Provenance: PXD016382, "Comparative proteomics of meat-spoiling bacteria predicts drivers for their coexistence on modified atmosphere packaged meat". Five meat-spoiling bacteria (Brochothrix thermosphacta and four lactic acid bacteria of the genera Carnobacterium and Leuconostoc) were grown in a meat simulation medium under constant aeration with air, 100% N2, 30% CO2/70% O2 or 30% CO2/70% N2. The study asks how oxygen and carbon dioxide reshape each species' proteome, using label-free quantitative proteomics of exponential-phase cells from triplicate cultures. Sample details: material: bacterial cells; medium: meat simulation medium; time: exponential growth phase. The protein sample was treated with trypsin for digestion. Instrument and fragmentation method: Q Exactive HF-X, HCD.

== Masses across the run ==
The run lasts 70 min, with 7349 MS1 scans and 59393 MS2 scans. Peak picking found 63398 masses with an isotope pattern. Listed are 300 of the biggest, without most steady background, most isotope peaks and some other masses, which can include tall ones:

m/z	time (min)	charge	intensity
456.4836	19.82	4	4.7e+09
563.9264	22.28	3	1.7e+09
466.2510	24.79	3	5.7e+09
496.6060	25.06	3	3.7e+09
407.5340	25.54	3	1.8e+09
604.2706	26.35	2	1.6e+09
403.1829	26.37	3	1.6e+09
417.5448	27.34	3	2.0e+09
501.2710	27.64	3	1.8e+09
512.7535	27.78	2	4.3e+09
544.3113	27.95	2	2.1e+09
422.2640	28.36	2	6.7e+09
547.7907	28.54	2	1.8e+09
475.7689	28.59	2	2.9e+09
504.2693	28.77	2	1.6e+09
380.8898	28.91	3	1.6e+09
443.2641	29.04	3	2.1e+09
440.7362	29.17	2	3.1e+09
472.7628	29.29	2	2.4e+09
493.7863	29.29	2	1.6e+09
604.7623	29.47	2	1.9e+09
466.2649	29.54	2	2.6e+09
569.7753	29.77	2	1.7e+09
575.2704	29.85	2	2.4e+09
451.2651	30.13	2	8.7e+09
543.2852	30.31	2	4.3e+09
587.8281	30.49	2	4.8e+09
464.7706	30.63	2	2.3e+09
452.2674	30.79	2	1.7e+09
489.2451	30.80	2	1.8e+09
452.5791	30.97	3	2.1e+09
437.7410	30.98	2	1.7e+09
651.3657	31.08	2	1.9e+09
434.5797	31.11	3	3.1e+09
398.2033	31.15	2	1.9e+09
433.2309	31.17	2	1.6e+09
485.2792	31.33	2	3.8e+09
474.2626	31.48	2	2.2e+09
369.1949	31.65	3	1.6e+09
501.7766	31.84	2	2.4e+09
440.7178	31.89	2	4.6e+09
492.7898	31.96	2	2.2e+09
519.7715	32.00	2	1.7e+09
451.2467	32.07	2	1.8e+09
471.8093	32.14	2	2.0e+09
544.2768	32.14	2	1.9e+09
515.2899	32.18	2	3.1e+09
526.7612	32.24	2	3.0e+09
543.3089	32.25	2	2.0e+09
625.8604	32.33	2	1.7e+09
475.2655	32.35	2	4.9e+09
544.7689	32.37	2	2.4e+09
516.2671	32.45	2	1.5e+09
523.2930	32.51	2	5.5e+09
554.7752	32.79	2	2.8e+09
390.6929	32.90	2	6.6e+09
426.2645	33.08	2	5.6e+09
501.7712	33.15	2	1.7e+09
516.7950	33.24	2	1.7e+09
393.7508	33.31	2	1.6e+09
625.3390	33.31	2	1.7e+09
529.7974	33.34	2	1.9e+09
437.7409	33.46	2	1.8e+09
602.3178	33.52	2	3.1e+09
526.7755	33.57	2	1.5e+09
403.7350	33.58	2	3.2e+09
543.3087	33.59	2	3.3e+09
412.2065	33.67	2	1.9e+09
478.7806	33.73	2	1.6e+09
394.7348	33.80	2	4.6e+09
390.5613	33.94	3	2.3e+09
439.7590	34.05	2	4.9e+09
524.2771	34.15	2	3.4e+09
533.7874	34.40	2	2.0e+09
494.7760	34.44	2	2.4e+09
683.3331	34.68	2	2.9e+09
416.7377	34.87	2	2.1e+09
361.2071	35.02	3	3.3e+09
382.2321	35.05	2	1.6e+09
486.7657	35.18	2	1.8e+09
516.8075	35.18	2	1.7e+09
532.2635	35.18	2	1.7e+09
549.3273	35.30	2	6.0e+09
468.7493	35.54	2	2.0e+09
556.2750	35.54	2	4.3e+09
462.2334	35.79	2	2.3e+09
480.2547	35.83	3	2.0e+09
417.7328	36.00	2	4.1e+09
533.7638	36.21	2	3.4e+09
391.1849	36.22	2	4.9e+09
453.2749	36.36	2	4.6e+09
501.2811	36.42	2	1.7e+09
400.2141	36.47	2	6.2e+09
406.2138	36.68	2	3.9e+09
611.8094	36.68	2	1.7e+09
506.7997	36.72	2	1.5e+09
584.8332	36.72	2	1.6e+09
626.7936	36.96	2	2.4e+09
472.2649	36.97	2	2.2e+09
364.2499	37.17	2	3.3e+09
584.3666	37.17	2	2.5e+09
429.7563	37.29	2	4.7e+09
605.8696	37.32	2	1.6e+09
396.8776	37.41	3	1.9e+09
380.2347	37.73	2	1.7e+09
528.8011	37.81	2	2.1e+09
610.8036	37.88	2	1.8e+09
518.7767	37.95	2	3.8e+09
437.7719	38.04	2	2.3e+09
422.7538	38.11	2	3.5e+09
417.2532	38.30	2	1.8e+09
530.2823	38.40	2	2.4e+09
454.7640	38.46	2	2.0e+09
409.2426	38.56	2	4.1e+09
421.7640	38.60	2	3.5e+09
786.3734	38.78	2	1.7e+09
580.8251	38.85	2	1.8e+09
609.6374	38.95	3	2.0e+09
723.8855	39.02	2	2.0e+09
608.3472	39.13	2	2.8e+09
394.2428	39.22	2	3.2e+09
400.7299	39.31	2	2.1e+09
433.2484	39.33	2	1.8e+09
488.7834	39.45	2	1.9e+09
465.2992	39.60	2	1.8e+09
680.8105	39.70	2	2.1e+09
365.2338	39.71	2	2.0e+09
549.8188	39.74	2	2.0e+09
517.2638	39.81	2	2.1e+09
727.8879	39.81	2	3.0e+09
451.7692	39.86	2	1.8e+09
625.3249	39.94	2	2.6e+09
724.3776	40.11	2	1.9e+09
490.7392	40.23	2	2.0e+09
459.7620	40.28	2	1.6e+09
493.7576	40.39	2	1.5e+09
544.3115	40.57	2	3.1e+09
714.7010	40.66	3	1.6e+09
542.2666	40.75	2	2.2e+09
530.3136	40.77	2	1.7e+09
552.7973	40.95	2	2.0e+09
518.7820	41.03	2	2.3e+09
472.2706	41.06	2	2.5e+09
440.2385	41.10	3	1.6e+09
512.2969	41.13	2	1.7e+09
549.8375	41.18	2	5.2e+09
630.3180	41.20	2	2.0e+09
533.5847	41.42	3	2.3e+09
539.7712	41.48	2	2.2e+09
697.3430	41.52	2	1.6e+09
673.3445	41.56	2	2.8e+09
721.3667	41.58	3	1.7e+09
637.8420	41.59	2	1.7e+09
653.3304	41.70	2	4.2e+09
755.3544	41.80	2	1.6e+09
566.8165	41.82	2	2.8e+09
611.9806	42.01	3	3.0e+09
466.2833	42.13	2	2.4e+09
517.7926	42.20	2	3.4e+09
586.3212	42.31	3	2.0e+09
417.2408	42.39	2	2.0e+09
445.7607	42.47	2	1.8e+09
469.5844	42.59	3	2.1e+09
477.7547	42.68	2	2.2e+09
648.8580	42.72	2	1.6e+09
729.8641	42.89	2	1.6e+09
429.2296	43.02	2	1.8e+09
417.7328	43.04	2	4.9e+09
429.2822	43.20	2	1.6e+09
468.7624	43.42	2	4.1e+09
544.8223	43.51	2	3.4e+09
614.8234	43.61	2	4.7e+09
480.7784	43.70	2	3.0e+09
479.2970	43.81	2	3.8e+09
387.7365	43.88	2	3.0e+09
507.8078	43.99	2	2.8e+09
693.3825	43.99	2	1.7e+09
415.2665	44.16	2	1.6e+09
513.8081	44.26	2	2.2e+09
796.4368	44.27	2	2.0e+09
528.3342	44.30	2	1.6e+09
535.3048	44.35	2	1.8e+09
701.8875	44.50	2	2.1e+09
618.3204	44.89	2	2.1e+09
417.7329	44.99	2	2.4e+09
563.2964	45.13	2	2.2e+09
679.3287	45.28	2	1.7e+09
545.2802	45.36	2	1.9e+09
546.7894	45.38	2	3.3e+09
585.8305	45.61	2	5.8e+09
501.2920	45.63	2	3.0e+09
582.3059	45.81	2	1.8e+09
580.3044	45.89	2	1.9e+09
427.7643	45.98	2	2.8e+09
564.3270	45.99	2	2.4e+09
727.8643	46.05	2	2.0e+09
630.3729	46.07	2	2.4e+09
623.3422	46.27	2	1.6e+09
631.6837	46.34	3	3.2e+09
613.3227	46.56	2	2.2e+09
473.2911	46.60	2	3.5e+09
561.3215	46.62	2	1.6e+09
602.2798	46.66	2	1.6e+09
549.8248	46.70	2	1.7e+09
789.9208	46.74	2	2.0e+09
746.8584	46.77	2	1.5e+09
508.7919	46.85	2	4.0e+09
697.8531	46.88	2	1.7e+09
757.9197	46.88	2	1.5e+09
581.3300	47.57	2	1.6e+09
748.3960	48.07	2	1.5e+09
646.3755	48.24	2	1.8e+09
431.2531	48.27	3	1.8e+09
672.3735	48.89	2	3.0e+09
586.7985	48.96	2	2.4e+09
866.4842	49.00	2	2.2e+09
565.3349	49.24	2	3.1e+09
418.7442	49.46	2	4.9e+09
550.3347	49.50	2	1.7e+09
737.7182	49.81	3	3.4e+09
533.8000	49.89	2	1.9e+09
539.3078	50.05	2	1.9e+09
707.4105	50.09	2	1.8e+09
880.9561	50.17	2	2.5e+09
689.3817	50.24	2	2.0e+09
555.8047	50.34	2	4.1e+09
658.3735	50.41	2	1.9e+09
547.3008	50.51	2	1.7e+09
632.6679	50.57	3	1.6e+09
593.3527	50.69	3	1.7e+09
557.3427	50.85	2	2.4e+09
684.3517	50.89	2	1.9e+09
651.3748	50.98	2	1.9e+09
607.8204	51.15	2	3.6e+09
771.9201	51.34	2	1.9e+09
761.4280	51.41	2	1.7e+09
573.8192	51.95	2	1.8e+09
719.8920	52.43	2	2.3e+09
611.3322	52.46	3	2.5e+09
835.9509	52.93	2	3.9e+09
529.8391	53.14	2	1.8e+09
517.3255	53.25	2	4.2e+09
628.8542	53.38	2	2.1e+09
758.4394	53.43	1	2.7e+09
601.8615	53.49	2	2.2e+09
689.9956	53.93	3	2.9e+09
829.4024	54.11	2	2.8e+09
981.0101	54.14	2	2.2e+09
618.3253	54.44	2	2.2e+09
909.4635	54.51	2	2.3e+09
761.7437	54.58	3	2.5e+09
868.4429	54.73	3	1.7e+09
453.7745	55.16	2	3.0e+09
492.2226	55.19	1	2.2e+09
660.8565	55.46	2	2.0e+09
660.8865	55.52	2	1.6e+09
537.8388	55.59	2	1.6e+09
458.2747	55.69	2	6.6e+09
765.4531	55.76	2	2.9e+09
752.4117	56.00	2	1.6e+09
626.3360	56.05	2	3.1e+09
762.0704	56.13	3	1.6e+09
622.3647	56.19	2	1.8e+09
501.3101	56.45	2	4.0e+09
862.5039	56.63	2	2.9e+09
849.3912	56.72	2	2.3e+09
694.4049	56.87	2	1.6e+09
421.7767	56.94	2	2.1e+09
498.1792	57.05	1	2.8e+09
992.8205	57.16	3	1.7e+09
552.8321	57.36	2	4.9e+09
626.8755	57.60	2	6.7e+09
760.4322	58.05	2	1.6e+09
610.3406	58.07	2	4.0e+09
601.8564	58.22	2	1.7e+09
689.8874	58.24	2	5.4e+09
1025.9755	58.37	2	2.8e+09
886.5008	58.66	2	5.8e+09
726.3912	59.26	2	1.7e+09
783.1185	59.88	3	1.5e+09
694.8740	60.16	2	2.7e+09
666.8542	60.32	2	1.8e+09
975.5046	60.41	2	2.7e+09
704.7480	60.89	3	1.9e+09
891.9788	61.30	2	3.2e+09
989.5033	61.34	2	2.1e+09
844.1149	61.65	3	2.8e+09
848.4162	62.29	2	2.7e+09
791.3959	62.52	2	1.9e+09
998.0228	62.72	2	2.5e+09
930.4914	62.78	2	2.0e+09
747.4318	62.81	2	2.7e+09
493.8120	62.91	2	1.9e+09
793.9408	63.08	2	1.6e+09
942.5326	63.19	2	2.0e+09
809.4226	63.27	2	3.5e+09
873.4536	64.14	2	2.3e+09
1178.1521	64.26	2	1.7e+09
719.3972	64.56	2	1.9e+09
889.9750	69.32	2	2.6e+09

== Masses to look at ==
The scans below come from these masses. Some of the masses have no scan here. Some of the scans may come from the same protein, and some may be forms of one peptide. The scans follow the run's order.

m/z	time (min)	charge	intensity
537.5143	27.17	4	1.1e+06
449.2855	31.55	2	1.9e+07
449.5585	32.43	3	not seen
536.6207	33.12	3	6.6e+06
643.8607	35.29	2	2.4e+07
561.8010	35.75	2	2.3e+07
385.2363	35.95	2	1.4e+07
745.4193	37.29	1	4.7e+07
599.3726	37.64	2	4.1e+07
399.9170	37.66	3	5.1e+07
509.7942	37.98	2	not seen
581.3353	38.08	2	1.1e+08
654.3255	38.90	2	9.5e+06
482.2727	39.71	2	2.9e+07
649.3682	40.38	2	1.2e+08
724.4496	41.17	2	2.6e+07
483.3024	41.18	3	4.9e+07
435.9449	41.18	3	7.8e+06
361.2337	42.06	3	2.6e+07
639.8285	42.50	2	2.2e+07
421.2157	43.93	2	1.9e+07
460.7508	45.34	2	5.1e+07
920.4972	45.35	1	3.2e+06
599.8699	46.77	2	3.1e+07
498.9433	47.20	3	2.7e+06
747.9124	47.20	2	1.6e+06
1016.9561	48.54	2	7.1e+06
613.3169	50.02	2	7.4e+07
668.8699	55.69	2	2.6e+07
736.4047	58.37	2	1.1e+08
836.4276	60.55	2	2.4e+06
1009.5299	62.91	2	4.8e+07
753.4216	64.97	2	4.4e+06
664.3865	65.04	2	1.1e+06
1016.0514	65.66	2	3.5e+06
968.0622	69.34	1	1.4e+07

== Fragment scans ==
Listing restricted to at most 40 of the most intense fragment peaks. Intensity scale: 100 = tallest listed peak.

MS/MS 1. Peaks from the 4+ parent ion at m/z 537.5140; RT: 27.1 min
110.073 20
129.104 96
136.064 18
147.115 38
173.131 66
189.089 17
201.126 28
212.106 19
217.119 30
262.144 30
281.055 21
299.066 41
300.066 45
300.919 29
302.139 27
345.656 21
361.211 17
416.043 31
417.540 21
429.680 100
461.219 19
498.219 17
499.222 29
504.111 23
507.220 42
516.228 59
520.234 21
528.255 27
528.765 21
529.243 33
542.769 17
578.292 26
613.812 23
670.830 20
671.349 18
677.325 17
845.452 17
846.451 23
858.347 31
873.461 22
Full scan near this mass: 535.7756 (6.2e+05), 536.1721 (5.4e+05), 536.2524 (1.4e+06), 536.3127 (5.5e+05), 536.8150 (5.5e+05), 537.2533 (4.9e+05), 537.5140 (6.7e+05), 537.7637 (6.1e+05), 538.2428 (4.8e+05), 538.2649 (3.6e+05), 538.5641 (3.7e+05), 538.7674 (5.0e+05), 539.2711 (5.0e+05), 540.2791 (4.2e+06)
Candidates, best first:
1) SHAHSTSVNAAMAAHNAQVDK - 90%
Protein: Ribonuclease Z (rnz, A0A9Q3SW69)
Peak annotations:
110.07: Imm-H
129.10: y1-H2O
147.12: y1
262.14: y2
302.14: b6-H2O²⁺
345.66: b7-H2O²⁺
361.21: y3
461.22: b9²⁺
520.23: b5
542.77: y10²⁺
578.29: y11²⁺
613.81: y12²⁺
670.83: y13²⁺

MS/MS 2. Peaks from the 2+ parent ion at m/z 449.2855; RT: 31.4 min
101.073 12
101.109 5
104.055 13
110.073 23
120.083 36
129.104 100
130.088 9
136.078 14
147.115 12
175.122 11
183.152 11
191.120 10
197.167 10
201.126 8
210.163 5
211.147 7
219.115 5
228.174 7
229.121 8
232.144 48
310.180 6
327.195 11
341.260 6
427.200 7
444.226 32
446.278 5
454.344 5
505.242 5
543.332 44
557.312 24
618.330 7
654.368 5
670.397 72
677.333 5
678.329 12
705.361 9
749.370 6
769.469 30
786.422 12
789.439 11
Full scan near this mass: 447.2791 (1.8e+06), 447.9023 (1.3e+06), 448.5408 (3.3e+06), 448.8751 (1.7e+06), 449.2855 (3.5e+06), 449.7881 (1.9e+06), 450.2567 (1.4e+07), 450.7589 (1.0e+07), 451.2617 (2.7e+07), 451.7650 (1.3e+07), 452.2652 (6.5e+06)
Candidates, best first:
1) KVILPDGR - 99%
Protein: Ribonuclease Z (rnz, A0A9Q3SW69)
Peak annotations:
101.11: a1
175.12: y1
210.16: b2-H2O
211.15: b2-NH3
228.17: b2
232.14: y2
341.26: b3
427.20: y4-NH3
444.23: y4
454.34: b4
557.31: y5
670.40: y6
769.47: y7

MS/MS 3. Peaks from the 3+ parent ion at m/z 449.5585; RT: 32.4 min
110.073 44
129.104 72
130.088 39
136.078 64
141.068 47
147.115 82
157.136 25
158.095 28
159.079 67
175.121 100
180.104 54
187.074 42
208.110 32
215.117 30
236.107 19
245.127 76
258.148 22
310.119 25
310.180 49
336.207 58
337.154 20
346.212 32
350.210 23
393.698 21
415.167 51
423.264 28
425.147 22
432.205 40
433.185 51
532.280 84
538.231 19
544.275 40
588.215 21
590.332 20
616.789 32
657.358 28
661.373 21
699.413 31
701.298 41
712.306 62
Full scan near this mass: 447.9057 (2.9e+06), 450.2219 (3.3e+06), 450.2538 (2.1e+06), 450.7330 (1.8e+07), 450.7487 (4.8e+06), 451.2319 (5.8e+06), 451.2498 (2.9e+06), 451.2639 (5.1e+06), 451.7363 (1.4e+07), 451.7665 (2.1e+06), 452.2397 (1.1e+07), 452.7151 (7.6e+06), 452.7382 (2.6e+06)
Candidates, best first:
1) LDGHDYIGEAQK picked at isotope +1 - 99%
Protein: Ribonuclease Z (rnz, A0A9Q3SW69)
Peak annotations:
110.07: Imm-H
129.10: y1-H2O
130.09: y1-NH3
136.08: Imm-Y
147.12: y1
258.15: a3
310.12: DGH internal
346.21: y3
425.15: DGHD internal
532.28: y5
538.23: b5
616.79: y11²⁺
701.30: b6

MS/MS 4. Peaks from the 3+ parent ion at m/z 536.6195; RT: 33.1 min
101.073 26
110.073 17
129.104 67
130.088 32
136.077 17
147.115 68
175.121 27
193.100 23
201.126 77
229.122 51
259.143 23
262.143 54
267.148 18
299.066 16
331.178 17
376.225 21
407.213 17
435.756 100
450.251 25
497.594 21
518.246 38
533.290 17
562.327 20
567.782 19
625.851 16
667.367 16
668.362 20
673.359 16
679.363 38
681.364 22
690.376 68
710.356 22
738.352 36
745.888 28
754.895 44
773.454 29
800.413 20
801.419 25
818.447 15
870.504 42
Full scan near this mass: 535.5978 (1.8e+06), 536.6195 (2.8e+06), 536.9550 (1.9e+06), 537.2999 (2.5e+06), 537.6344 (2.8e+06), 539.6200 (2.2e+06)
Candidates, best first:
1) VEEKDHPGELLVDK - 99%
Protein: Ribonuclease Z (rnz, A0A9Q3SW69)
Peak annotations:
110.07: Imm-H
129.10: y1-H2O
130.09: y1-NH3
147.12: y1
201.13: a2
229.12: b2
262.14: y2
435.76: y8²⁺
567.78: b10²⁺
625.85: y11²⁺
681.36: y12-H2O²⁺
690.38: y12²⁺
710.36: a6
738.35: b6
745.89: y13-H2O²⁺
754.90: y13²⁺
773.45: y7
870.50: y8

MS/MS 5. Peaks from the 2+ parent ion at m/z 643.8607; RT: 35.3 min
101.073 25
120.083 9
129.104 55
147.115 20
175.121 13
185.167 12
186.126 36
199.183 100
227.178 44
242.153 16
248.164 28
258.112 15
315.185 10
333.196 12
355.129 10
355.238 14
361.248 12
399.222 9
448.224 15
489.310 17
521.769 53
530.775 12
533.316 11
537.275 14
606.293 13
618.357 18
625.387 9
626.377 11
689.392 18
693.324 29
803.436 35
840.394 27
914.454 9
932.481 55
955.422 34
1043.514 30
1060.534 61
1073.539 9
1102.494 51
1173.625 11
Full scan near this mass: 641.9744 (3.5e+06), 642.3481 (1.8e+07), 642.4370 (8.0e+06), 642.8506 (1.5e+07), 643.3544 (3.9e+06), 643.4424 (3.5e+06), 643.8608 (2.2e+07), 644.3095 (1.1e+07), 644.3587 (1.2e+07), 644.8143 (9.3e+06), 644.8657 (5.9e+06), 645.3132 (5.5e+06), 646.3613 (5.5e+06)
Candidates, best first:
1) ILQENAEQITK - 99%
Protein: Homoserine dehydrogenase (C122C_0618, A0ABM9V1V5)
Peak annotations:
101.07: Imm-Q
129.10: y1-H2O
147.12: y1
199.18: a2
227.18: b2
242.15: LQ internal
248.16: y2
258.11: QE internal
355.24: b3
361.25: y3
489.31: y4
521.77: y9-H2O²⁺
530.78: y9²⁺
618.36: y5
689.39: y6
803.44: y7
932.48: y8
1043.51: y9-NH3
1060.53: y9
1173.63: y10
Probably co-isolated: GKFDFSSAESGR [z=2] - y1 175.12, b2 186.13, b3 333.20, b4 448.22, y6 606.29, y7 693.32, b8 840.39, y9 955.42, y10 1102.49

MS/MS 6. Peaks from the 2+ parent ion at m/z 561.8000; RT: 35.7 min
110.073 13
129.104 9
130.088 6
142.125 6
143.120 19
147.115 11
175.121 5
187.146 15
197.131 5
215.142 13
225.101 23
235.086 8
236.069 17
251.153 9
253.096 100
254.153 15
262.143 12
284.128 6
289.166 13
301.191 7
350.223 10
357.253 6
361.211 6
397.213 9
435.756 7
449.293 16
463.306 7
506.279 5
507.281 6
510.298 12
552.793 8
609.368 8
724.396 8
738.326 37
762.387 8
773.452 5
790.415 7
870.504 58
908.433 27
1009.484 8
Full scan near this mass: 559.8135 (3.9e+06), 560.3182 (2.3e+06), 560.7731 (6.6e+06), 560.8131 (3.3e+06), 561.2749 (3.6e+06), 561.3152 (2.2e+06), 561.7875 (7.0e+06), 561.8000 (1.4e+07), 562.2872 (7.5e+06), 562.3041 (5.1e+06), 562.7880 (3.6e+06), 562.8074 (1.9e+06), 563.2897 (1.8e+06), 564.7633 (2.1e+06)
Compared with scan 4, this peptide measures about 485.25 Da lighter. The peaks in common include scan 4's y1, y2, y7, y8 and y8²⁺. Moved by the same mass: scan 4's b6 to 253.10 (b2 here).
Candidates, best first:
1) DHPGELLVDK - 99%
Protein: Ribonuclease Z (rnz, A0A9Q3SW69)
Peak annotations:
110.07: Imm-H
129.10: y1-H2O
130.09: y1-NH3
147.12: y1
225.10: a2
235.09: b2-H2O
253.10: b2
262.14: y2
284.13: PGE internal
361.21: y3
397.21: PGEL internal
435.76: y8²⁺
510.30: PGELL internal
552.79: precursor-H2O²⁺
609.37: PGELLV internal
762.39: b7
773.45: y7
870.50: y8

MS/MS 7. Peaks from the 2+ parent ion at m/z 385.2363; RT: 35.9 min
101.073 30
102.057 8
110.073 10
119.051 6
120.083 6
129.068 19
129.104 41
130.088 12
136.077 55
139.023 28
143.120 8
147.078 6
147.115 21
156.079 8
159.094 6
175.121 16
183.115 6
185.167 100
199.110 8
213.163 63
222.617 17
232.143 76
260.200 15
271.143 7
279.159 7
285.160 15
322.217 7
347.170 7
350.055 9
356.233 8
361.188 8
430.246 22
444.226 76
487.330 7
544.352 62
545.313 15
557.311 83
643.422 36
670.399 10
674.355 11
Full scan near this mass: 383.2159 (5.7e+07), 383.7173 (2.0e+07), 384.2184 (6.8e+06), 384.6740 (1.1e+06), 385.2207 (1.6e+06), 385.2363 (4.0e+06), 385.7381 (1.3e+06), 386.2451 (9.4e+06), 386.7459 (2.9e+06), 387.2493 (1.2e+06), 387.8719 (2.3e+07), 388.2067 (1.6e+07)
Against scan 2, this peptide measures about 128.10 Da lighter. The peaks in common include that scan's y1, y2, y4, y5 and y6. Shifted by that mass: that scan's b3 to 213.16 (b2 here).
Candidates, best first:
1) VILPDGR - 99%
Protein: Ribonuclease Z (rnz, A0A9Q3SW69)
Peak annotations:
175.12: y1
185.17: a2
213.16: b2
222.62: y4²⁺
232.14: y2
279.16: y5²⁺
347.17: y3
444.23: y4
557.31: y5
670.40: y6

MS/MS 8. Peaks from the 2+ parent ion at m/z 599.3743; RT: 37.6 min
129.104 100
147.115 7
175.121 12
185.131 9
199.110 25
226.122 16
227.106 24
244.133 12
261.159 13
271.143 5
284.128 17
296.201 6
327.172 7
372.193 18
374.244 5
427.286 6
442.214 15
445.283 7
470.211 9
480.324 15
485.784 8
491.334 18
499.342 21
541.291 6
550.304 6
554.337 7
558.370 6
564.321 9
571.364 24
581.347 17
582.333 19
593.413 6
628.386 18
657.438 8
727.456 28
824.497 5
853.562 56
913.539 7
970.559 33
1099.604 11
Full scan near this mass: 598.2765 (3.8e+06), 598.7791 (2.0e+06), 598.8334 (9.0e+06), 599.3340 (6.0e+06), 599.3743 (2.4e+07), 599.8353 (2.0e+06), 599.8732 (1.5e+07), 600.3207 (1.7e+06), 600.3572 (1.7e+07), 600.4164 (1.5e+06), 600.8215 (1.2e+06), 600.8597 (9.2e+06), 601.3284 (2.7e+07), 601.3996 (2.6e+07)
Candidates, best first:
1) TDKPVVLAINK - 99%
Protein: GTPase Der (der, A0A9Q3SZR8)
Peak annotations:
129.10: y1-H2O
147.12: y1
244.13: y2-NH3
261.16: y2
296.20: PVV internal
327.17: b3-H2O
374.24: y3
427.29: y8²⁺
445.28: y4
480.32: PVVLA internal
491.33: y9²⁺
558.37: y5
593.41: PVVLAI internal
657.44: y6
824.50: b8
853.56: y8

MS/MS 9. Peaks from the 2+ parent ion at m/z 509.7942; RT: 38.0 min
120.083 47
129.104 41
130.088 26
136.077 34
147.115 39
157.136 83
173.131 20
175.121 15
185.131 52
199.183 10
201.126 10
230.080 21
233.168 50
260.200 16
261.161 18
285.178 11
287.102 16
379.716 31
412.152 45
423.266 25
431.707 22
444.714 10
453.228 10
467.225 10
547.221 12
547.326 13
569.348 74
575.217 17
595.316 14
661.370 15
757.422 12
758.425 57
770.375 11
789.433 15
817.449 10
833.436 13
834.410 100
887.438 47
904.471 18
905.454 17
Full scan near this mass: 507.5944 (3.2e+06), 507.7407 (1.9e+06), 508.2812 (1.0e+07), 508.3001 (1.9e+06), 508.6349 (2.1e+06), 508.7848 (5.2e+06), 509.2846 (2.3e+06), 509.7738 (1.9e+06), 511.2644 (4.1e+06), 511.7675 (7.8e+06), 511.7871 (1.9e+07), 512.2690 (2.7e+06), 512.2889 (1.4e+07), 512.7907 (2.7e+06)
Candidates, best first:
1) IFPNTTVAR - 99%
Protein: Ribonuclease Z (rnz, A0A9Q3SW69)
Peak annotations:
120.08: Imm-F
175.12: y1
233.17: a2
261.16: b2
379.72: y7²⁺
547.33: y5
661.37: y6
758.43: y7

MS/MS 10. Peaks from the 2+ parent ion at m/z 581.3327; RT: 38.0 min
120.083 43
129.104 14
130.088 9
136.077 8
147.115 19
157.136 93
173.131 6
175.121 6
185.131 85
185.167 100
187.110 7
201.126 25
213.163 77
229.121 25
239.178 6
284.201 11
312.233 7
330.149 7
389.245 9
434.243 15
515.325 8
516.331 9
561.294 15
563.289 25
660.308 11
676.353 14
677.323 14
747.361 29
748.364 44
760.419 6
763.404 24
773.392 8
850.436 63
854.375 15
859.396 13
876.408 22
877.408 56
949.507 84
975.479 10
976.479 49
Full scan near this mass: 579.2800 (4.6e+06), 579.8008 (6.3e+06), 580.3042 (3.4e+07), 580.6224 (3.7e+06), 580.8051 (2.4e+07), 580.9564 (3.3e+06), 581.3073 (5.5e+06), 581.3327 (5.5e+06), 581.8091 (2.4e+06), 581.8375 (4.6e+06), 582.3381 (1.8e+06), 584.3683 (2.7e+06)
Candidates, best first:
1) VIVSSIEGTTR - 99%
Protein: GTPase Der (der, A0A9Q3SZR8)
Peak annotations:
175.12: y1
185.17: a2
213.16: b2
312.23: b3
434.24: y4
563.29: y5
763.40: y7
850.44: y8
949.51: y9
Probably co-isolated: ALVEADGDLEK [z=2] - y1 147.12, b2 185.13, b3 284.20, y3 389.25, y5 561.29, y7 747.36, y8 876.41, y9 975.48

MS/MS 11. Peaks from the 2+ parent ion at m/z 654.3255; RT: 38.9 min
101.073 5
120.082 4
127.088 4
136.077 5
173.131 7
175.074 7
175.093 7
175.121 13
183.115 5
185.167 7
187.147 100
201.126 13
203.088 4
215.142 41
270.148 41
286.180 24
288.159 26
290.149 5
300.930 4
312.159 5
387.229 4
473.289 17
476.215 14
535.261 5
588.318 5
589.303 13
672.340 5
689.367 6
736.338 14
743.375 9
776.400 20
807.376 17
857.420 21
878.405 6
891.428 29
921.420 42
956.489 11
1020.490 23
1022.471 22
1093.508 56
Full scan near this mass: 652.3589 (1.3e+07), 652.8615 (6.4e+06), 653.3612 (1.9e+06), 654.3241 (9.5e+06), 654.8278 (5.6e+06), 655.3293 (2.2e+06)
Candidates, best first:
1) SSIVNAM[+15.9949]LGEDR - 99%
Protein: GTPase Der (der, A0A9Q3SZR8)
Peak annotations:
175.07: b2
175.12: y1
270.15: b3-H2O
288.16: b3
290.15: y2
387.23: b4
476.22: y4
589.30: y5
672.34: y6-CH4SO
736.34: y6
743.38: y7-CH4SO
807.38: y7
857.42: y8-CH4SO
921.42: y8
956.49: y9-CH4SO
1020.49: y9

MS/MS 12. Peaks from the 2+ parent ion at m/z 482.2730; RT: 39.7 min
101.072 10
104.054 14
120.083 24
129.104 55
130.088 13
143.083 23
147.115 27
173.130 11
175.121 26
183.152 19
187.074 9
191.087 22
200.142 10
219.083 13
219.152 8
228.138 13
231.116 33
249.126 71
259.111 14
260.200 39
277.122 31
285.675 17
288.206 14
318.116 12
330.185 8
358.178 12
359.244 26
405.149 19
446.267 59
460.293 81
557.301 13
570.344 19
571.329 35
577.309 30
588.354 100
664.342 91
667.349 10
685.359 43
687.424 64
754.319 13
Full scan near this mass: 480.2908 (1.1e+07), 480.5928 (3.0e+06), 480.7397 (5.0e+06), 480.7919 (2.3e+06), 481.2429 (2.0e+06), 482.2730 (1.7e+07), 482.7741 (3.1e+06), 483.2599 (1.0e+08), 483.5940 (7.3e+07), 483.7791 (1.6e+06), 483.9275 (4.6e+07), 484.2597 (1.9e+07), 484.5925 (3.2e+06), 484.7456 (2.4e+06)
Candidates, best first:
1) EFVQTALR - 99%
Protein: Ribonuclease Z (rnz, A0A9Q3SW69)
Peak annotations:
101.07: Imm-Q
120.08: Imm-F
175.12: y1
200.14: VQ-CO internal
228.14: VQ internal
249.13: a2
259.11: b2-H2O
277.12: b2
285.68: y5-H2O²⁺
288.21: y2
358.18: b3-H2O
359.24: y3
460.29: y4
570.34: y5-H2O
571.33: y5-NH3
588.35: y5
687.42: y6

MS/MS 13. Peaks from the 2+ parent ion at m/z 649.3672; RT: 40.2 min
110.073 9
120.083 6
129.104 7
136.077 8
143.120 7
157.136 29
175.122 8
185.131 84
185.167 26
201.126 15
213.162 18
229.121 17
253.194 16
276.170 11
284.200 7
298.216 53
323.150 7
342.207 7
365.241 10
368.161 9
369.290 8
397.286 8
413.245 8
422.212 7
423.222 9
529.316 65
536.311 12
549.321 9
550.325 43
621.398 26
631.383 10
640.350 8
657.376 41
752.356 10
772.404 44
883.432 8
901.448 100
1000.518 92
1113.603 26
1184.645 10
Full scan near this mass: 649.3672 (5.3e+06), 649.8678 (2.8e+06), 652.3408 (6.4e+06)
Candidates, best first:
1) IAIVEDQPGVTR - 99%
Protein: GTPase Der (der, A0A9Q3SZR8)
Peak annotations:
157.14: a2
175.12: y1
185.13: b2
185.17: IV-CO internal
201.13: VT internal
213.16: IV internal
229.12: VE internal
276.17: y2
284.20: AIV internal
298.22: b3
342.21: IVE internal
369.29: a4
397.29: b4
413.25: AIVE internal
529.32: y5
657.38: y6
772.40: y7
883.43: y8-H2O
901.45: y8
1000.52: y9
1113.60: y10
1184.65: y11

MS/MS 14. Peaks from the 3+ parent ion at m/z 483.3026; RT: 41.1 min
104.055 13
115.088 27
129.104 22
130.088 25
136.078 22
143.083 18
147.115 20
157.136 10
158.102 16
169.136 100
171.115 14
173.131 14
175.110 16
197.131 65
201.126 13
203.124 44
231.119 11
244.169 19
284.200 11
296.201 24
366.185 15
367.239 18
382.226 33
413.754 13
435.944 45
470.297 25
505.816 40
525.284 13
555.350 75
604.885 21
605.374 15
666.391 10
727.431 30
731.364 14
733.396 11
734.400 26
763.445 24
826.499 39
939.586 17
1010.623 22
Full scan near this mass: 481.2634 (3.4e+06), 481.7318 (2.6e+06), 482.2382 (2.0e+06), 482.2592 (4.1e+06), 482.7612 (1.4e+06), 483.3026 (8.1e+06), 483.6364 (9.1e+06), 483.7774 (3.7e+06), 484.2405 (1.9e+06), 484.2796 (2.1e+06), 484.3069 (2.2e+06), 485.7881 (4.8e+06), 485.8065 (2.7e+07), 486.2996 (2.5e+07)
Candidates, best first:
1) AAPVVAIVGRPNVGK - 99%
Protein: GTPase Der (der, A0A9Q3SZR8)
Peak annotations:
115.09: a2
129.10: y1-H2O
130.09: y1-NH3
143.08: b2
147.12: y1
284.20: VAI internal
296.20: PVV internal
367.24: APVV internal
413.75: y8²⁺
435.94: y13³⁺
470.30: y9²⁺
505.82: y10²⁺
555.35: y11²⁺
604.89: y12²⁺
727.43: y7
826.50: y8
939.59: y9
1010.62: y10

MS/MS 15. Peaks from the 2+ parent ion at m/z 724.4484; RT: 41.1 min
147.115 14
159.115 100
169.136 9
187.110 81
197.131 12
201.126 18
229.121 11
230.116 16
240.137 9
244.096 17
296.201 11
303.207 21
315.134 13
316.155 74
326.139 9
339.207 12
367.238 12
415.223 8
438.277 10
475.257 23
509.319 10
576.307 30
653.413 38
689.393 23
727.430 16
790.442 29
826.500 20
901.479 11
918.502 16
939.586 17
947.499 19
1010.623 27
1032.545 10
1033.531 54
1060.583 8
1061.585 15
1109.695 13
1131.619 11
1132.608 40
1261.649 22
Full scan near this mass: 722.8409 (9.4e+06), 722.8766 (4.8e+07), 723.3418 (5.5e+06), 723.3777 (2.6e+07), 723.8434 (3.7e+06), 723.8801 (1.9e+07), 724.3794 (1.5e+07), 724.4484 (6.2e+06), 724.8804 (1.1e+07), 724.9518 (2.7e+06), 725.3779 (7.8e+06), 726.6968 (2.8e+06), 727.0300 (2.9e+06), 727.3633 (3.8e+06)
The same neutral mass as scan 14, at another charge and at about the same time. Recurring here: that scan's y1, y7, y8, y9 and y10.
Candidates, best first:
1) AAPVVAIVGRPNVGK - 99%
Protein: GTPase Der (der, A0A9Q3SZR8)
Peak annotations:
147.12: y1
187.11: y2-NH3
240.14: b3
296.20: PVV internal
303.21: y3
339.21: b4
367.24: APVV internal
438.28: b5
509.32: b6
653.41: y13²⁺
727.43: y7
826.50: y8
939.59: y9
1010.62: y10
1109.70: y11

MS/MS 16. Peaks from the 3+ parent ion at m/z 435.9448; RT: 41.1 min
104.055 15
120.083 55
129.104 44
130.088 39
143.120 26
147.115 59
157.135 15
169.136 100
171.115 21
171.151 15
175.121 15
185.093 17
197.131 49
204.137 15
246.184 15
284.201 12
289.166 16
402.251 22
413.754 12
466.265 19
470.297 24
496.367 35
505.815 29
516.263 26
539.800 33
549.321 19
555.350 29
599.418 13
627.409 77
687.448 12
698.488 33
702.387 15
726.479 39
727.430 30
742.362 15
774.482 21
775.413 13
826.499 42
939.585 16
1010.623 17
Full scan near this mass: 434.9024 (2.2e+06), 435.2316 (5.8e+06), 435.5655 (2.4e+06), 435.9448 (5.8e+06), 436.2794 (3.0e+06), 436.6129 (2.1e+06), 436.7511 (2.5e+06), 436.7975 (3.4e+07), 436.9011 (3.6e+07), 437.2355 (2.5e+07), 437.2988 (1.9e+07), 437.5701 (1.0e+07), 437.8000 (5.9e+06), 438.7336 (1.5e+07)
Relative to scan 15, the neutral mass is about 142.07 Da lighter. The two peak together, so the shorter may have broken off the longer in the ion source. The peaks in common include scan 15's y1, y7, y8, y9 and y10. Moved by the same mass: scan 15's b4 to 197.13 (b2 here).
Candidates, best first:
1) PVVAIVGRPNVGK - 99%
Protein: GTPase Der (der, A0A9Q3SZR8)
Peak annotations:
129.10: y1-H2O
130.09: y1-NH3
143.12: VA-CO internal
147.12: y1
169.14: a2
171.12: VA internal
197.13: b2
204.14: y2
284.20: VAI internal
413.75: y8²⁺
470.30: y9²⁺
505.82: y10²⁺
555.35: y11²⁺
727.43: y7
826.50: y8
939.59: y9
1010.62: y10

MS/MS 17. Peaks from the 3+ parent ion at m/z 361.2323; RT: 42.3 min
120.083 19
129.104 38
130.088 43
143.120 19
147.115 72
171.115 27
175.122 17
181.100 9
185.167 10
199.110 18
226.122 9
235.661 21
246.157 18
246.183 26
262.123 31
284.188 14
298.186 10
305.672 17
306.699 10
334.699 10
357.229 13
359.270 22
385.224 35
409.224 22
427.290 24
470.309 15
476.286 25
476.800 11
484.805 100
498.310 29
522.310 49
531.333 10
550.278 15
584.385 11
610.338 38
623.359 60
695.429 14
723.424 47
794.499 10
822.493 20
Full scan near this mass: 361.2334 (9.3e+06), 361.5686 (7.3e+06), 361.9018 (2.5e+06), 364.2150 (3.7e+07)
Candidates, best first:
1) LDRLPQLVK - 99%
Protein: GTPase Der (der, A0A9Q3SZR8)
Peak annotations:
129.10: y1-H2O
130.09: y1-NH3
147.12: y1
226.12: PQ internal
246.18: y2
298.19: b5²⁺
357.23: a3
359.27: y3
385.22: b3
427.29: y7²⁺
476.29: y8-NH3²⁺
484.81: y8²⁺
498.31: b4
584.39: y5
695.43: a6
723.42: b6

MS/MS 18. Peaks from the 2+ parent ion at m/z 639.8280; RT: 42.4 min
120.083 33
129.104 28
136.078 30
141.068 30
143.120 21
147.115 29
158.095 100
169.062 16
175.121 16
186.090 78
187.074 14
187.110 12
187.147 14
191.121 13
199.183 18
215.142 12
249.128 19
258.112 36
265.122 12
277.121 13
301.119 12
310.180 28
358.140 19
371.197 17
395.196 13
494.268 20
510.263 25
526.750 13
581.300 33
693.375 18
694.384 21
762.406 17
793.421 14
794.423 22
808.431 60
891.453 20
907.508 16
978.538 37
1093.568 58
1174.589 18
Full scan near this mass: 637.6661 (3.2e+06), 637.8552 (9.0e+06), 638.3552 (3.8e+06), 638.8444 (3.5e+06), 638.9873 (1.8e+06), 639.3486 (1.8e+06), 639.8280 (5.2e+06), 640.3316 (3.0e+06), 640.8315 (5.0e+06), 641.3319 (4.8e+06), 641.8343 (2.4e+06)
Candidates, best first:
1) NADGINLAAEYK - 99%
Protein: Homoserine dehydrogenase (C122C_0618, A0ABM9V1V5)
Peak annotations:
129.10: y1-H2O
136.08: Imm-Y
147.12: y1
158.10: a2
169.06: b2-NH3
186.09: b2
301.12: b3
310.18: y2
358.14: b4
510.26: y4
581.30: y5
694.38: y6
808.43: y7
978.54: y9
1093.57: y10
Probably co-isolated: ADALITPTPYSK [z=2] - b2 187.07, b3 258.11, b4 371.20, y4 494.27, y7 793.42

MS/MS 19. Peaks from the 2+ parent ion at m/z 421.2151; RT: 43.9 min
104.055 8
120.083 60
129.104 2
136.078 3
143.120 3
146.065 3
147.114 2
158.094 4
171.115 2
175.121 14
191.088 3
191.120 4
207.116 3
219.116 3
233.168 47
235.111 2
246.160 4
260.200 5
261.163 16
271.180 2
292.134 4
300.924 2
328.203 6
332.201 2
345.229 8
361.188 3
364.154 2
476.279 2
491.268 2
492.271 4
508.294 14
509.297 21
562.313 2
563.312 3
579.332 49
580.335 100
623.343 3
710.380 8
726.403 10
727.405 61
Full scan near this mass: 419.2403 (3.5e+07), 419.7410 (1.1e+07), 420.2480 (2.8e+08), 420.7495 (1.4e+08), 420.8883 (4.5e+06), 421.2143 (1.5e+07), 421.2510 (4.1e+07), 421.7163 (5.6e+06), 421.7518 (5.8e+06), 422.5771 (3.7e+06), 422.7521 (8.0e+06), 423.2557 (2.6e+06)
Candidates, best first:
1) MSFTDLK - 99%
Protein: Homoserine dehydrogenase (C122C_0618, A0ABM9V1V5)
Peak annotations:
104.06: Imm-M
120.08: Imm-F
129.10: y1-H2O
147.11: y1
191.09: a2
260.20: y2
476.28: y4
623.34: y5
710.38: y6
Probably co-isolated: IFAYGIR [z=2] - y1 175.12, b2 261.16, b3 332.20, y3 345.23, y4 508.29, y5 579.33, y6 726.40

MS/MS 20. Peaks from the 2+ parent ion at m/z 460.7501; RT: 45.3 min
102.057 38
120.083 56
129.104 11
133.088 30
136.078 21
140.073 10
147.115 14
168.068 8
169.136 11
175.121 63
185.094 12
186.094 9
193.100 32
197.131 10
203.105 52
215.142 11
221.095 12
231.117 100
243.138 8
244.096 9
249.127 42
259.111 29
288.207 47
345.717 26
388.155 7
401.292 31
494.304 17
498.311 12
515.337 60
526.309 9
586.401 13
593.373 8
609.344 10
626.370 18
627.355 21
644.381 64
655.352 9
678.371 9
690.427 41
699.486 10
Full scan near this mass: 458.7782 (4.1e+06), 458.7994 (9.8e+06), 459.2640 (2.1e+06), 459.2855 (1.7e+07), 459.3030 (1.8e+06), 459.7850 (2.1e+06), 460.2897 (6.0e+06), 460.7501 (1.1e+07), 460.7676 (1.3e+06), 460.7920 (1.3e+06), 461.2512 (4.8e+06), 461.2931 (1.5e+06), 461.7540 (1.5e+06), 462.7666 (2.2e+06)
Candidates, best first:
1) EFENLIR - 99%
Protein: GTPase Der (der, A0A9Q3SZR8)
Peak annotations:
102.06: a1
120.08: Imm-F
175.12: y1
244.10: EN internal
249.13: a2
259.11: b2-H2O
288.21: y2
388.16: b3-H2O
401.29: y3
498.31: y4-NH3
515.34: y4
626.37: y5-H2O
627.36: y5-NH3
644.38: y5

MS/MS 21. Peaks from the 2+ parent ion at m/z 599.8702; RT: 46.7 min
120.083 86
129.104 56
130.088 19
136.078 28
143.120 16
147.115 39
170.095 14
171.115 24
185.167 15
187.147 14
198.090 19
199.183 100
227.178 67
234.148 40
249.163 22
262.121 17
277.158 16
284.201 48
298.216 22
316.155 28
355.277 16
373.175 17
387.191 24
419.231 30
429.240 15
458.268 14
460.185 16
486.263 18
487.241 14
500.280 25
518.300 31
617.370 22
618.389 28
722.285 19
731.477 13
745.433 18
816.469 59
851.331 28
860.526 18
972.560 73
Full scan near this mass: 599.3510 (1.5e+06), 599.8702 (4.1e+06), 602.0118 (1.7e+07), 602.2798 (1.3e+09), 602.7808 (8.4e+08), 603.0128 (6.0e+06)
Candidates, best first:
1) LLGVAQVVGNTK - 99%
Protein: Homoserine dehydrogenase (C122C_0618, A0ABM9V1V5)
Peak annotations:
129.10: y1-H2O
130.09: y1-NH3
143.12: LG-CO internal
147.12: y1
171.12: LG internal
199.18: a2
227.18: b2
284.20: b3
419.23: y4
458.27: y9²⁺
518.30: y5
617.37: y6
745.43: y7
816.47: y8
972.56: y10

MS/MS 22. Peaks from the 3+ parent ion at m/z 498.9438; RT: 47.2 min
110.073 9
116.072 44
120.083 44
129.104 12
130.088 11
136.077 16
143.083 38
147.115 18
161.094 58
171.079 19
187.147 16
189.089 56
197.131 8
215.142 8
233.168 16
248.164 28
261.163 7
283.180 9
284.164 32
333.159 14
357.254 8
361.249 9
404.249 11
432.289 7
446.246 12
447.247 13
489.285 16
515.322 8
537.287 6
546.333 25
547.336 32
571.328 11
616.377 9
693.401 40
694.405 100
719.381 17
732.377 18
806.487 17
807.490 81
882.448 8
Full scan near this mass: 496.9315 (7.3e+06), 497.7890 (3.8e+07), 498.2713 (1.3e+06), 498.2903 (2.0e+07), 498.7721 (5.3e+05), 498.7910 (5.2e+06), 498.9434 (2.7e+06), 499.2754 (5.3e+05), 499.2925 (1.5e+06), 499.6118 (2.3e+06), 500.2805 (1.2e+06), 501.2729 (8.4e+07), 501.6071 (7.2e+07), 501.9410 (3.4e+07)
Candidates, best first:
1) IREAFDFTGTPIK - 90%
Protein: GTPase Der (der, A0A9Q3SZR8)
Peak annotations:
120.08: Imm-F
129.10: y1-H2O
130.09: y1-NH3
147.12: y1
357.25: y3
515.32: y5
616.38: y6
732.38: b6

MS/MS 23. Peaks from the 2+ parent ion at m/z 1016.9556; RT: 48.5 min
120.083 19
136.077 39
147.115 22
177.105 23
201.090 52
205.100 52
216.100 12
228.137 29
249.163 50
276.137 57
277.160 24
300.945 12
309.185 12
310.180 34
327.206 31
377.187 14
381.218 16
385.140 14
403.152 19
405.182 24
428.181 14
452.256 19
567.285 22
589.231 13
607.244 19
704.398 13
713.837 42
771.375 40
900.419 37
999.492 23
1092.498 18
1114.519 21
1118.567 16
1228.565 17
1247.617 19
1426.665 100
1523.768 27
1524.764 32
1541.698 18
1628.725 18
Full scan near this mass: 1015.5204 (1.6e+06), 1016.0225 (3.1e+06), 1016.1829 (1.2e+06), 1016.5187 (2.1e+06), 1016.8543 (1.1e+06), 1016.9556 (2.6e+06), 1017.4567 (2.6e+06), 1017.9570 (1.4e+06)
Candidates, best first:
1) GFAESDPTNDVEGFDAAYK - 99%
Protein: Homoserine dehydrogenase (C122C_0618, A0ABM9V1V5)
Peak annotations:
120.08: Imm-F
136.08: Imm-Y
147.12: y1
177.11: a2
201.09: AE internal
205.10: b2
216.10: TN internal
276.14: b3
310.18: y2
377.19: a4
381.22: y3
403.15: AESD internal
405.18: b4
428.18: DPTN internal
452.26: y4
567.29: y5
589.23: b6-H2O
607.24: b6
713.84: y13²⁺
771.38: y7
900.42: y8
999.49: y9
1114.52: y10
1228.57: y11
1426.67: y13
1541.70: y14
1628.73: y15

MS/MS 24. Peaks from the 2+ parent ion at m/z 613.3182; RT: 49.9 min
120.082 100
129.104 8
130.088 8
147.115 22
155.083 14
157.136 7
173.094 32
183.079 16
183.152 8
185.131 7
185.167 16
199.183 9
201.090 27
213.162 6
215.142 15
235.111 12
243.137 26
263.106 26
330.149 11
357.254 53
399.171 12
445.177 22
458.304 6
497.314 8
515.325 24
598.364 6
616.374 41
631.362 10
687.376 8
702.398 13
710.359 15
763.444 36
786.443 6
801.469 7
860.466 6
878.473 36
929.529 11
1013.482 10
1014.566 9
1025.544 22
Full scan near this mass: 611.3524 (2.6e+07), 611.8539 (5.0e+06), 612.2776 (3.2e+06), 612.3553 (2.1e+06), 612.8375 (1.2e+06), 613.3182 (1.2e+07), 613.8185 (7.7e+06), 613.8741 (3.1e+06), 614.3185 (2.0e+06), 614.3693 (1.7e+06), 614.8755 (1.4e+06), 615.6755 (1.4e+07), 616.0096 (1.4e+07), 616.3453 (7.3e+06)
Relative to scan 22, the neutral mass is about 269.19 Da lighter. Shared peaks include that scan's y1, y3, y5 and y6.
Candidates, best first:
1) EAFDFTGTPIK - 99%
Protein: GTPase Der (der, A0A9Q3SZR8)
Peak annotations:
120.08: Imm-F
129.10: y1-H2O
130.09: y1-NH3
147.12: y1
173.09: a2
183.08: b2-H2O
201.09: b2
235.11: FD-CO internal
263.11: FD internal
330.15: b3-H2O
357.25: y3
445.18: b4-H2O
458.30: y4
497.31: y5-H2O
515.33: y5
598.36: y6-H2O
616.37: y6
763.44: y7
860.47: y8-H2O
878.47: y8
1025.54: y9

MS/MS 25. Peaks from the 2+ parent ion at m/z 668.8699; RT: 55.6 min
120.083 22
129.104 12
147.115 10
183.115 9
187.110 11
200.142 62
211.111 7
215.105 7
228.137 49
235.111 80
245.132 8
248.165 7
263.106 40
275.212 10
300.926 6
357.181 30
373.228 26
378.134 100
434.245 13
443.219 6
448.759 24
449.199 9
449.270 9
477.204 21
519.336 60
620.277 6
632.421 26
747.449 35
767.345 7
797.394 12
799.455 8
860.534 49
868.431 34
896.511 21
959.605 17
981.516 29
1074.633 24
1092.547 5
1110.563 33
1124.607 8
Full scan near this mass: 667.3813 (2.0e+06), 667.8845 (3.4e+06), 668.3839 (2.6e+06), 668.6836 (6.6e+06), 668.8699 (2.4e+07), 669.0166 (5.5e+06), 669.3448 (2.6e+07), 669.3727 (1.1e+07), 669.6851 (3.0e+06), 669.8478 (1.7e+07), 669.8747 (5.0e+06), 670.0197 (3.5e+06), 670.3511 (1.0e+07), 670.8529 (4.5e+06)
Candidates, best first:
1) DFDVIDIPFKK - 99%
Protein: Ribonuclease Z (rnz, A0A9Q3SW69)
Peak annotations:
120.08: Imm-F
129.10: y1-H2O
147.12: y1
187.11: DV-CO internal
215.11: DV internal
235.11: a2
245.13: PF internal
263.11: b2
275.21: y2
373.23: PFK internal
378.13: b3
443.22: DVID internal
477.20: b4
519.34: y4
632.42: y5
747.45: y6
860.53: y7
959.61: y8
1074.63: y9
Probably co-isolated: NLEIAESFWTK [z=2] - b2 228.14, y2 248.17, b3 357.18, y3 434.25, y6 797.39, y7 868.43, y8 981.52, y9 1110.56

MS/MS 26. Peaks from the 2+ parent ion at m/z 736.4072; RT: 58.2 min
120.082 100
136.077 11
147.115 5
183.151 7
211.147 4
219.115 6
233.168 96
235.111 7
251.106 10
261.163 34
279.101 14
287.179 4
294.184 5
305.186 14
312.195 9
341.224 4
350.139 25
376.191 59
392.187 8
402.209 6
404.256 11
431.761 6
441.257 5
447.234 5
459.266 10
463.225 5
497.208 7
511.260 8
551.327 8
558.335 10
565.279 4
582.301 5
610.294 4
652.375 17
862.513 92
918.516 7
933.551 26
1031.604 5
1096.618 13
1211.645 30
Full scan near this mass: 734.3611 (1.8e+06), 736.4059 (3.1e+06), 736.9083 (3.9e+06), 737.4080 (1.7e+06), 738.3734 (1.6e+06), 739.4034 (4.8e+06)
Candidates, best first:
1) FLDYAPITFVSAK - 99%
Protein: GTPase Der (der, A0A9Q3SZR8)
Peak annotations:
120.08: Imm-F
136.08: Imm-Y
147.12: y1
183.15: PI-CO internal
211.15: PI internal
233.17: a2
235.11: YA internal
251.11: DY-CO internal
261.16: b2
279.10: DY internal
287.18: y3-H2O
294.18: PIT-H2O internal
305.19: y3
312.20: PIT internal
350.14: DYA internal
376.19: b3
392.19: LDY internal
404.26: y4
431.76: y8²⁺
459.27: PITF internal
463.23: LDYA internal
551.33: y5
558.34: PITFV internal
582.30: a5
610.29: b5
652.38: y6
862.51: y8
933.55: y9
1096.62: y10
1211.65: y11

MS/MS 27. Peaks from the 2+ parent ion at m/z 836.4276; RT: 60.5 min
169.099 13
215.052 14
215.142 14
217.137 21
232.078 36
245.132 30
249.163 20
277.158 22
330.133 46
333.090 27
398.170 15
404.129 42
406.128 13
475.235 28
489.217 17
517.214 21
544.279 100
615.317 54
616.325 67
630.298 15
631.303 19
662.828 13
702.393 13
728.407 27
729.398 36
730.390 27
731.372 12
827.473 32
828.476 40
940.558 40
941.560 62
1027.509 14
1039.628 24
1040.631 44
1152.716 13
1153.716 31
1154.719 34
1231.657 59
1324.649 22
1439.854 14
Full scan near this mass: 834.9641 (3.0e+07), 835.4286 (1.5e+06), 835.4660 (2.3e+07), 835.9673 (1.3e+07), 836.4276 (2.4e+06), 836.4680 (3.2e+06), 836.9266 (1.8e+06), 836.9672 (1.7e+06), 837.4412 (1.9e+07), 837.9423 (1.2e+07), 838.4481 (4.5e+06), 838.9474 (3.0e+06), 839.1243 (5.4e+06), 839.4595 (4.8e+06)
Candidates, best first:
1) LYAPAEWLNYEFR - 90%
Protein: GTPase Der (der, A0A9Q3SZR8)
Peak annotations:
249.16: a2
277.16: b2
662.83: y10²⁺
1027.51: y7
1324.65: y10

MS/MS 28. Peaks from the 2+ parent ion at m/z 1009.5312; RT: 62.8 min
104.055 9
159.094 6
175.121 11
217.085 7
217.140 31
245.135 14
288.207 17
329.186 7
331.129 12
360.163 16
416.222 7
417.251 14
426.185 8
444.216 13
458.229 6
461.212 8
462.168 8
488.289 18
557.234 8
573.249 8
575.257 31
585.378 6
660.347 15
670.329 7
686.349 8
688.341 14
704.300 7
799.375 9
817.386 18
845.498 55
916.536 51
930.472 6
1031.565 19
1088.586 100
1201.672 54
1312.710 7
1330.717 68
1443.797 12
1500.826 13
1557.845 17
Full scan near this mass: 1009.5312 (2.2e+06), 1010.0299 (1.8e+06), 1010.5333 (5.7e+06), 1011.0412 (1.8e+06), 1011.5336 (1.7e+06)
Candidates, best first:
1) MIDTGGIELGDAPFLAEIR - 99%
Protein: GTPase Der (der, A0A9Q3SZR8)
Peak annotations:
104.06: Imm-M
175.12: y1
217.09: DT internal
217.14: a2
245.14: b2
288.21: y2
329.19: TGGI internal
331.13: DTGG internal
360.16: b3
417.25: y3
461.21: b4
488.29: y4
575.26: b6
660.35: a7
670.33: b7-H2O
688.34: b7
799.38: b8-H2O
817.39: b8
845.50: y7
916.54: y8
930.47: b9
1031.57: y9
1088.59: y10
1201.67: y11
1312.71: y12-H2O
1330.72: y12
1443.80: y13
1500.83: y14
1557.85: y15

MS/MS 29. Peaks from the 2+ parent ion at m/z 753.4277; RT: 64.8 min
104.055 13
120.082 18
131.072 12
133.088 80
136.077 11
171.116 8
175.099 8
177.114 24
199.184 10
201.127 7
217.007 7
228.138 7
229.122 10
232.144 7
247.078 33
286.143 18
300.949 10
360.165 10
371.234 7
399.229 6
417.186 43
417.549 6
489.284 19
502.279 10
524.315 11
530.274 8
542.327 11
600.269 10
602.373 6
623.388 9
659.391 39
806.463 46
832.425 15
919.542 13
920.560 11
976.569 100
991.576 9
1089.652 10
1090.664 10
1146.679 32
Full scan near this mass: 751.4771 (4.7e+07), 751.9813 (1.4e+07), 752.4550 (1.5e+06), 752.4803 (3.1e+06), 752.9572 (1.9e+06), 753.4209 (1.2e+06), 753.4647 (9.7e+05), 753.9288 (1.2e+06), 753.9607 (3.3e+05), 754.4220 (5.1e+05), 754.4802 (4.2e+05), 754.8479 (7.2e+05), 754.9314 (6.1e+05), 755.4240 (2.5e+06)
Candidates, best first:
1) MDIGIGLFGLGTVGR - 90%
Protein: Homoserine dehydrogenase (C122C_0618, A0ABM9V1V5)
Peak annotations:
104.06: Imm-M
120.08: Imm-F
171.12: IG internal
201.13: TV internal
228.14: GIG internal
229.12: DI internal
232.14: y2
247.08: b2
286.14: DIG internal
360.17: b3
371.23: LGTV internal
399.23: DIGI internal
417.19: b4
489.28: y5
502.28: a5
530.27: b5
602.37: y6
659.39: y7
806.46: y8
919.54: y9
976.57: y10
1089.65: y11
1090.66: y11 isotope
1146.68: y12

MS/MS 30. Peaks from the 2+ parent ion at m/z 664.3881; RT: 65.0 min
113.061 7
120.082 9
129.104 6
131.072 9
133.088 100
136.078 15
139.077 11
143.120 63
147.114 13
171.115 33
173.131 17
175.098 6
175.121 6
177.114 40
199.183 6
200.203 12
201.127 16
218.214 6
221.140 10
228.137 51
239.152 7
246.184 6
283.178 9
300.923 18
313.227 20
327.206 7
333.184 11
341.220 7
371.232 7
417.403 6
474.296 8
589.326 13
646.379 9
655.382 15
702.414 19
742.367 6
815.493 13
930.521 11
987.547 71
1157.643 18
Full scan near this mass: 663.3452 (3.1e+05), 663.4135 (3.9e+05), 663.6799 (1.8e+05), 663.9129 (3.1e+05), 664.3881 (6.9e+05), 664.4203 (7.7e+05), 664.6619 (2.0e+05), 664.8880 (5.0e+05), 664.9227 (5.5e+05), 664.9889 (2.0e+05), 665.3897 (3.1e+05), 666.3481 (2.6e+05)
Candidates, best first:
1) GLGLGDLLDEVVK - 99%
Protein: GTPase Der (der, A0A9Q3SZR8)
Peak annotations:
129.10: y1-H2O
143.12: a2
147.11: y1
171.12: b2
228.14: b3
246.18: y2
313.23: a4
341.22: b4
474.30: y4
589.33: y5
655.38: precursor-H2O²⁺
702.41: y6
815.49: y7
930.52: y8
987.55: y9
1157.64: y11

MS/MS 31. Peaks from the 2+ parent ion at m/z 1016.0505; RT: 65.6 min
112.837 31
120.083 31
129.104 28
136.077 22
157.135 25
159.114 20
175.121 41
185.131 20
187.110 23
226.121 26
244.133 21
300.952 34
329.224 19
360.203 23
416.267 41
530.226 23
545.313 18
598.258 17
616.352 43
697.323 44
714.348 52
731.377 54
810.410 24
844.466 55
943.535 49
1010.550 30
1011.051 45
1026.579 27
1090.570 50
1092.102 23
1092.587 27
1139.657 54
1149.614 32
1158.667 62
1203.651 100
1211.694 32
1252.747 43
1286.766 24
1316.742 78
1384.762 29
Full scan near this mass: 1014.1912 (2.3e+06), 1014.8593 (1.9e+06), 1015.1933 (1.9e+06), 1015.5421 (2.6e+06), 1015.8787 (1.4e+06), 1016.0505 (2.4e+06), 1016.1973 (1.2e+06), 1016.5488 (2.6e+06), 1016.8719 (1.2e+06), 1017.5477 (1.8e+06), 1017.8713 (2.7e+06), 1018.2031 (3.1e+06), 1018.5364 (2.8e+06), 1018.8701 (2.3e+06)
Candidates, best first:
1) AIDNSNVILM[+15.9949]VIDAEAGIR picked at isotope +1 - 99%
Protein: GTPase Der (der, A0A9Q3SZR8)
Peak annotations:
157.14: a2
175.12: y1
185.13: b2
360.20: LM[+15.9949]V internal
416.27: y4
545.31: y5
598.26: b6-NH3
616.35: y6
697.32: b7-NH3
714.35: b7
731.38: y7
810.41: b8-NH3
844.47: y8
943.54: y9
1090.57: y10
1139.66: y11-CH4SO
1203.65: y11
1252.75: y12-CH4SO
1316.74: y12

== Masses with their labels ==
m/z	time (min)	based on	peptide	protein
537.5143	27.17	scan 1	SHAHSTSVNAAMAAHNAQVDK	rnz
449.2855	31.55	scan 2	KVILPDGR	rnz
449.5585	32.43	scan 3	LDGHDYIGEAQK picked at isotope +1	rnz
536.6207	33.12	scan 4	VEEKDHPGELLVDK	rnz
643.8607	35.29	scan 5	ILQENAEQITK	Homoserine dehydrogenase (A0ABM9V1V5)
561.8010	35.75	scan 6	DHPGELLVDK	rnz
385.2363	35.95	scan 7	VILPDGR	rnz
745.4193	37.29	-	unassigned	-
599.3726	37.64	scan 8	TDKPVVLAINK	der
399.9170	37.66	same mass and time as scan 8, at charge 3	TDKPVVLAINK	der
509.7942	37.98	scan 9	IFPNTTVAR	rnz
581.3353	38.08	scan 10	VIVSSIEGTTR	der
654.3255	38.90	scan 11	SSIVNAM[+15.9949]LGEDR	der
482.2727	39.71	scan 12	EFVQTALR	rnz
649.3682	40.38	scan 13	IAIVEDQPGVTR	der
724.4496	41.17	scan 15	AAPVVAIVGRPNVGK	der
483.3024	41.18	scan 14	AAPVVAIVGRPNVGK	der
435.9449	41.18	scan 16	PVVAIVGRPNVGK	der
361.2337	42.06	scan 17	LDRLPQLVK	der
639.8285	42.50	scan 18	NADGINLAAEYK	Homoserine dehydrogenase (A0ABM9V1V5)
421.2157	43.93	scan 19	MSFTDLK	Homoserine dehydrogenase (A0ABM9V1V5)
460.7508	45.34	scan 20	EFENLIR	der
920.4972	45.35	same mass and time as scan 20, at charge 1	EFENLIR	der
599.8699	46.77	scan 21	LLGVAQVVGNTK	Homoserine dehydrogenase (A0ABM9V1V5)
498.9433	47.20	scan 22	IREAFDFTGTPIK	der
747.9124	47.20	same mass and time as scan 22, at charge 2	IREAFDFTGTPIK	der
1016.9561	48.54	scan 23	GFAESDPTNDVEGFDAAYK	Homoserine dehydrogenase (A0ABM9V1V5)
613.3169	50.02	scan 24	EAFDFTGTPIK	der
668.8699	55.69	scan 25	DFDVIDIPFKK	rnz
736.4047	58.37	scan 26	FLDYAPITFVSAK	der
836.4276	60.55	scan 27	LYAPAEWLNYEFR	der
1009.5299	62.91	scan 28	MIDTGGIELGDAPFLAEIR	der
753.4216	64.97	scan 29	MDIGIGLFGLGTVGR	Homoserine dehydrogenase (A0ABM9V1V5)
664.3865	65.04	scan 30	GLGLGDLLDEVVK	der
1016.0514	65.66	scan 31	AIDNSNVILM[+15.9949]VIDAEAGIR picked at isotope +1	der
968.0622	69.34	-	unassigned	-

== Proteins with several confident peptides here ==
- Scans 1, 2, 3, 4, 6, 7, 9, 12 and 25: 9 peptides of Ribonuclease Z (rnz, A0A9Q3SW69). These scans cover residues 100-107, 151-164, 184-191, 193-204, 248-268 and 293-312 of its 314 residues.
- Scans 5, 18, 19, 21, 23 and 29: 6 peptides of Homoserine dehydrogenase (C122C_0618, A0ABM9V1V5). These scans cover residues 1-15, 20-30, 186-204, 247-258, 376-382 and 414-425 of its 428 residues.
- Scans 8, 10, 11, 13, 14, 15, 16, 17, 20, 22, 24, 26, 27, 28, 30 and 31: 15 peptides of GTPase Der (der, A0A9Q3SZR8). These scans cover residues 2-16, 28-39, 42-73, 110-120, 149-161, 189-211, 255-273, 309-315, 320-332, 337-345 and 418-430 of its 437 residues.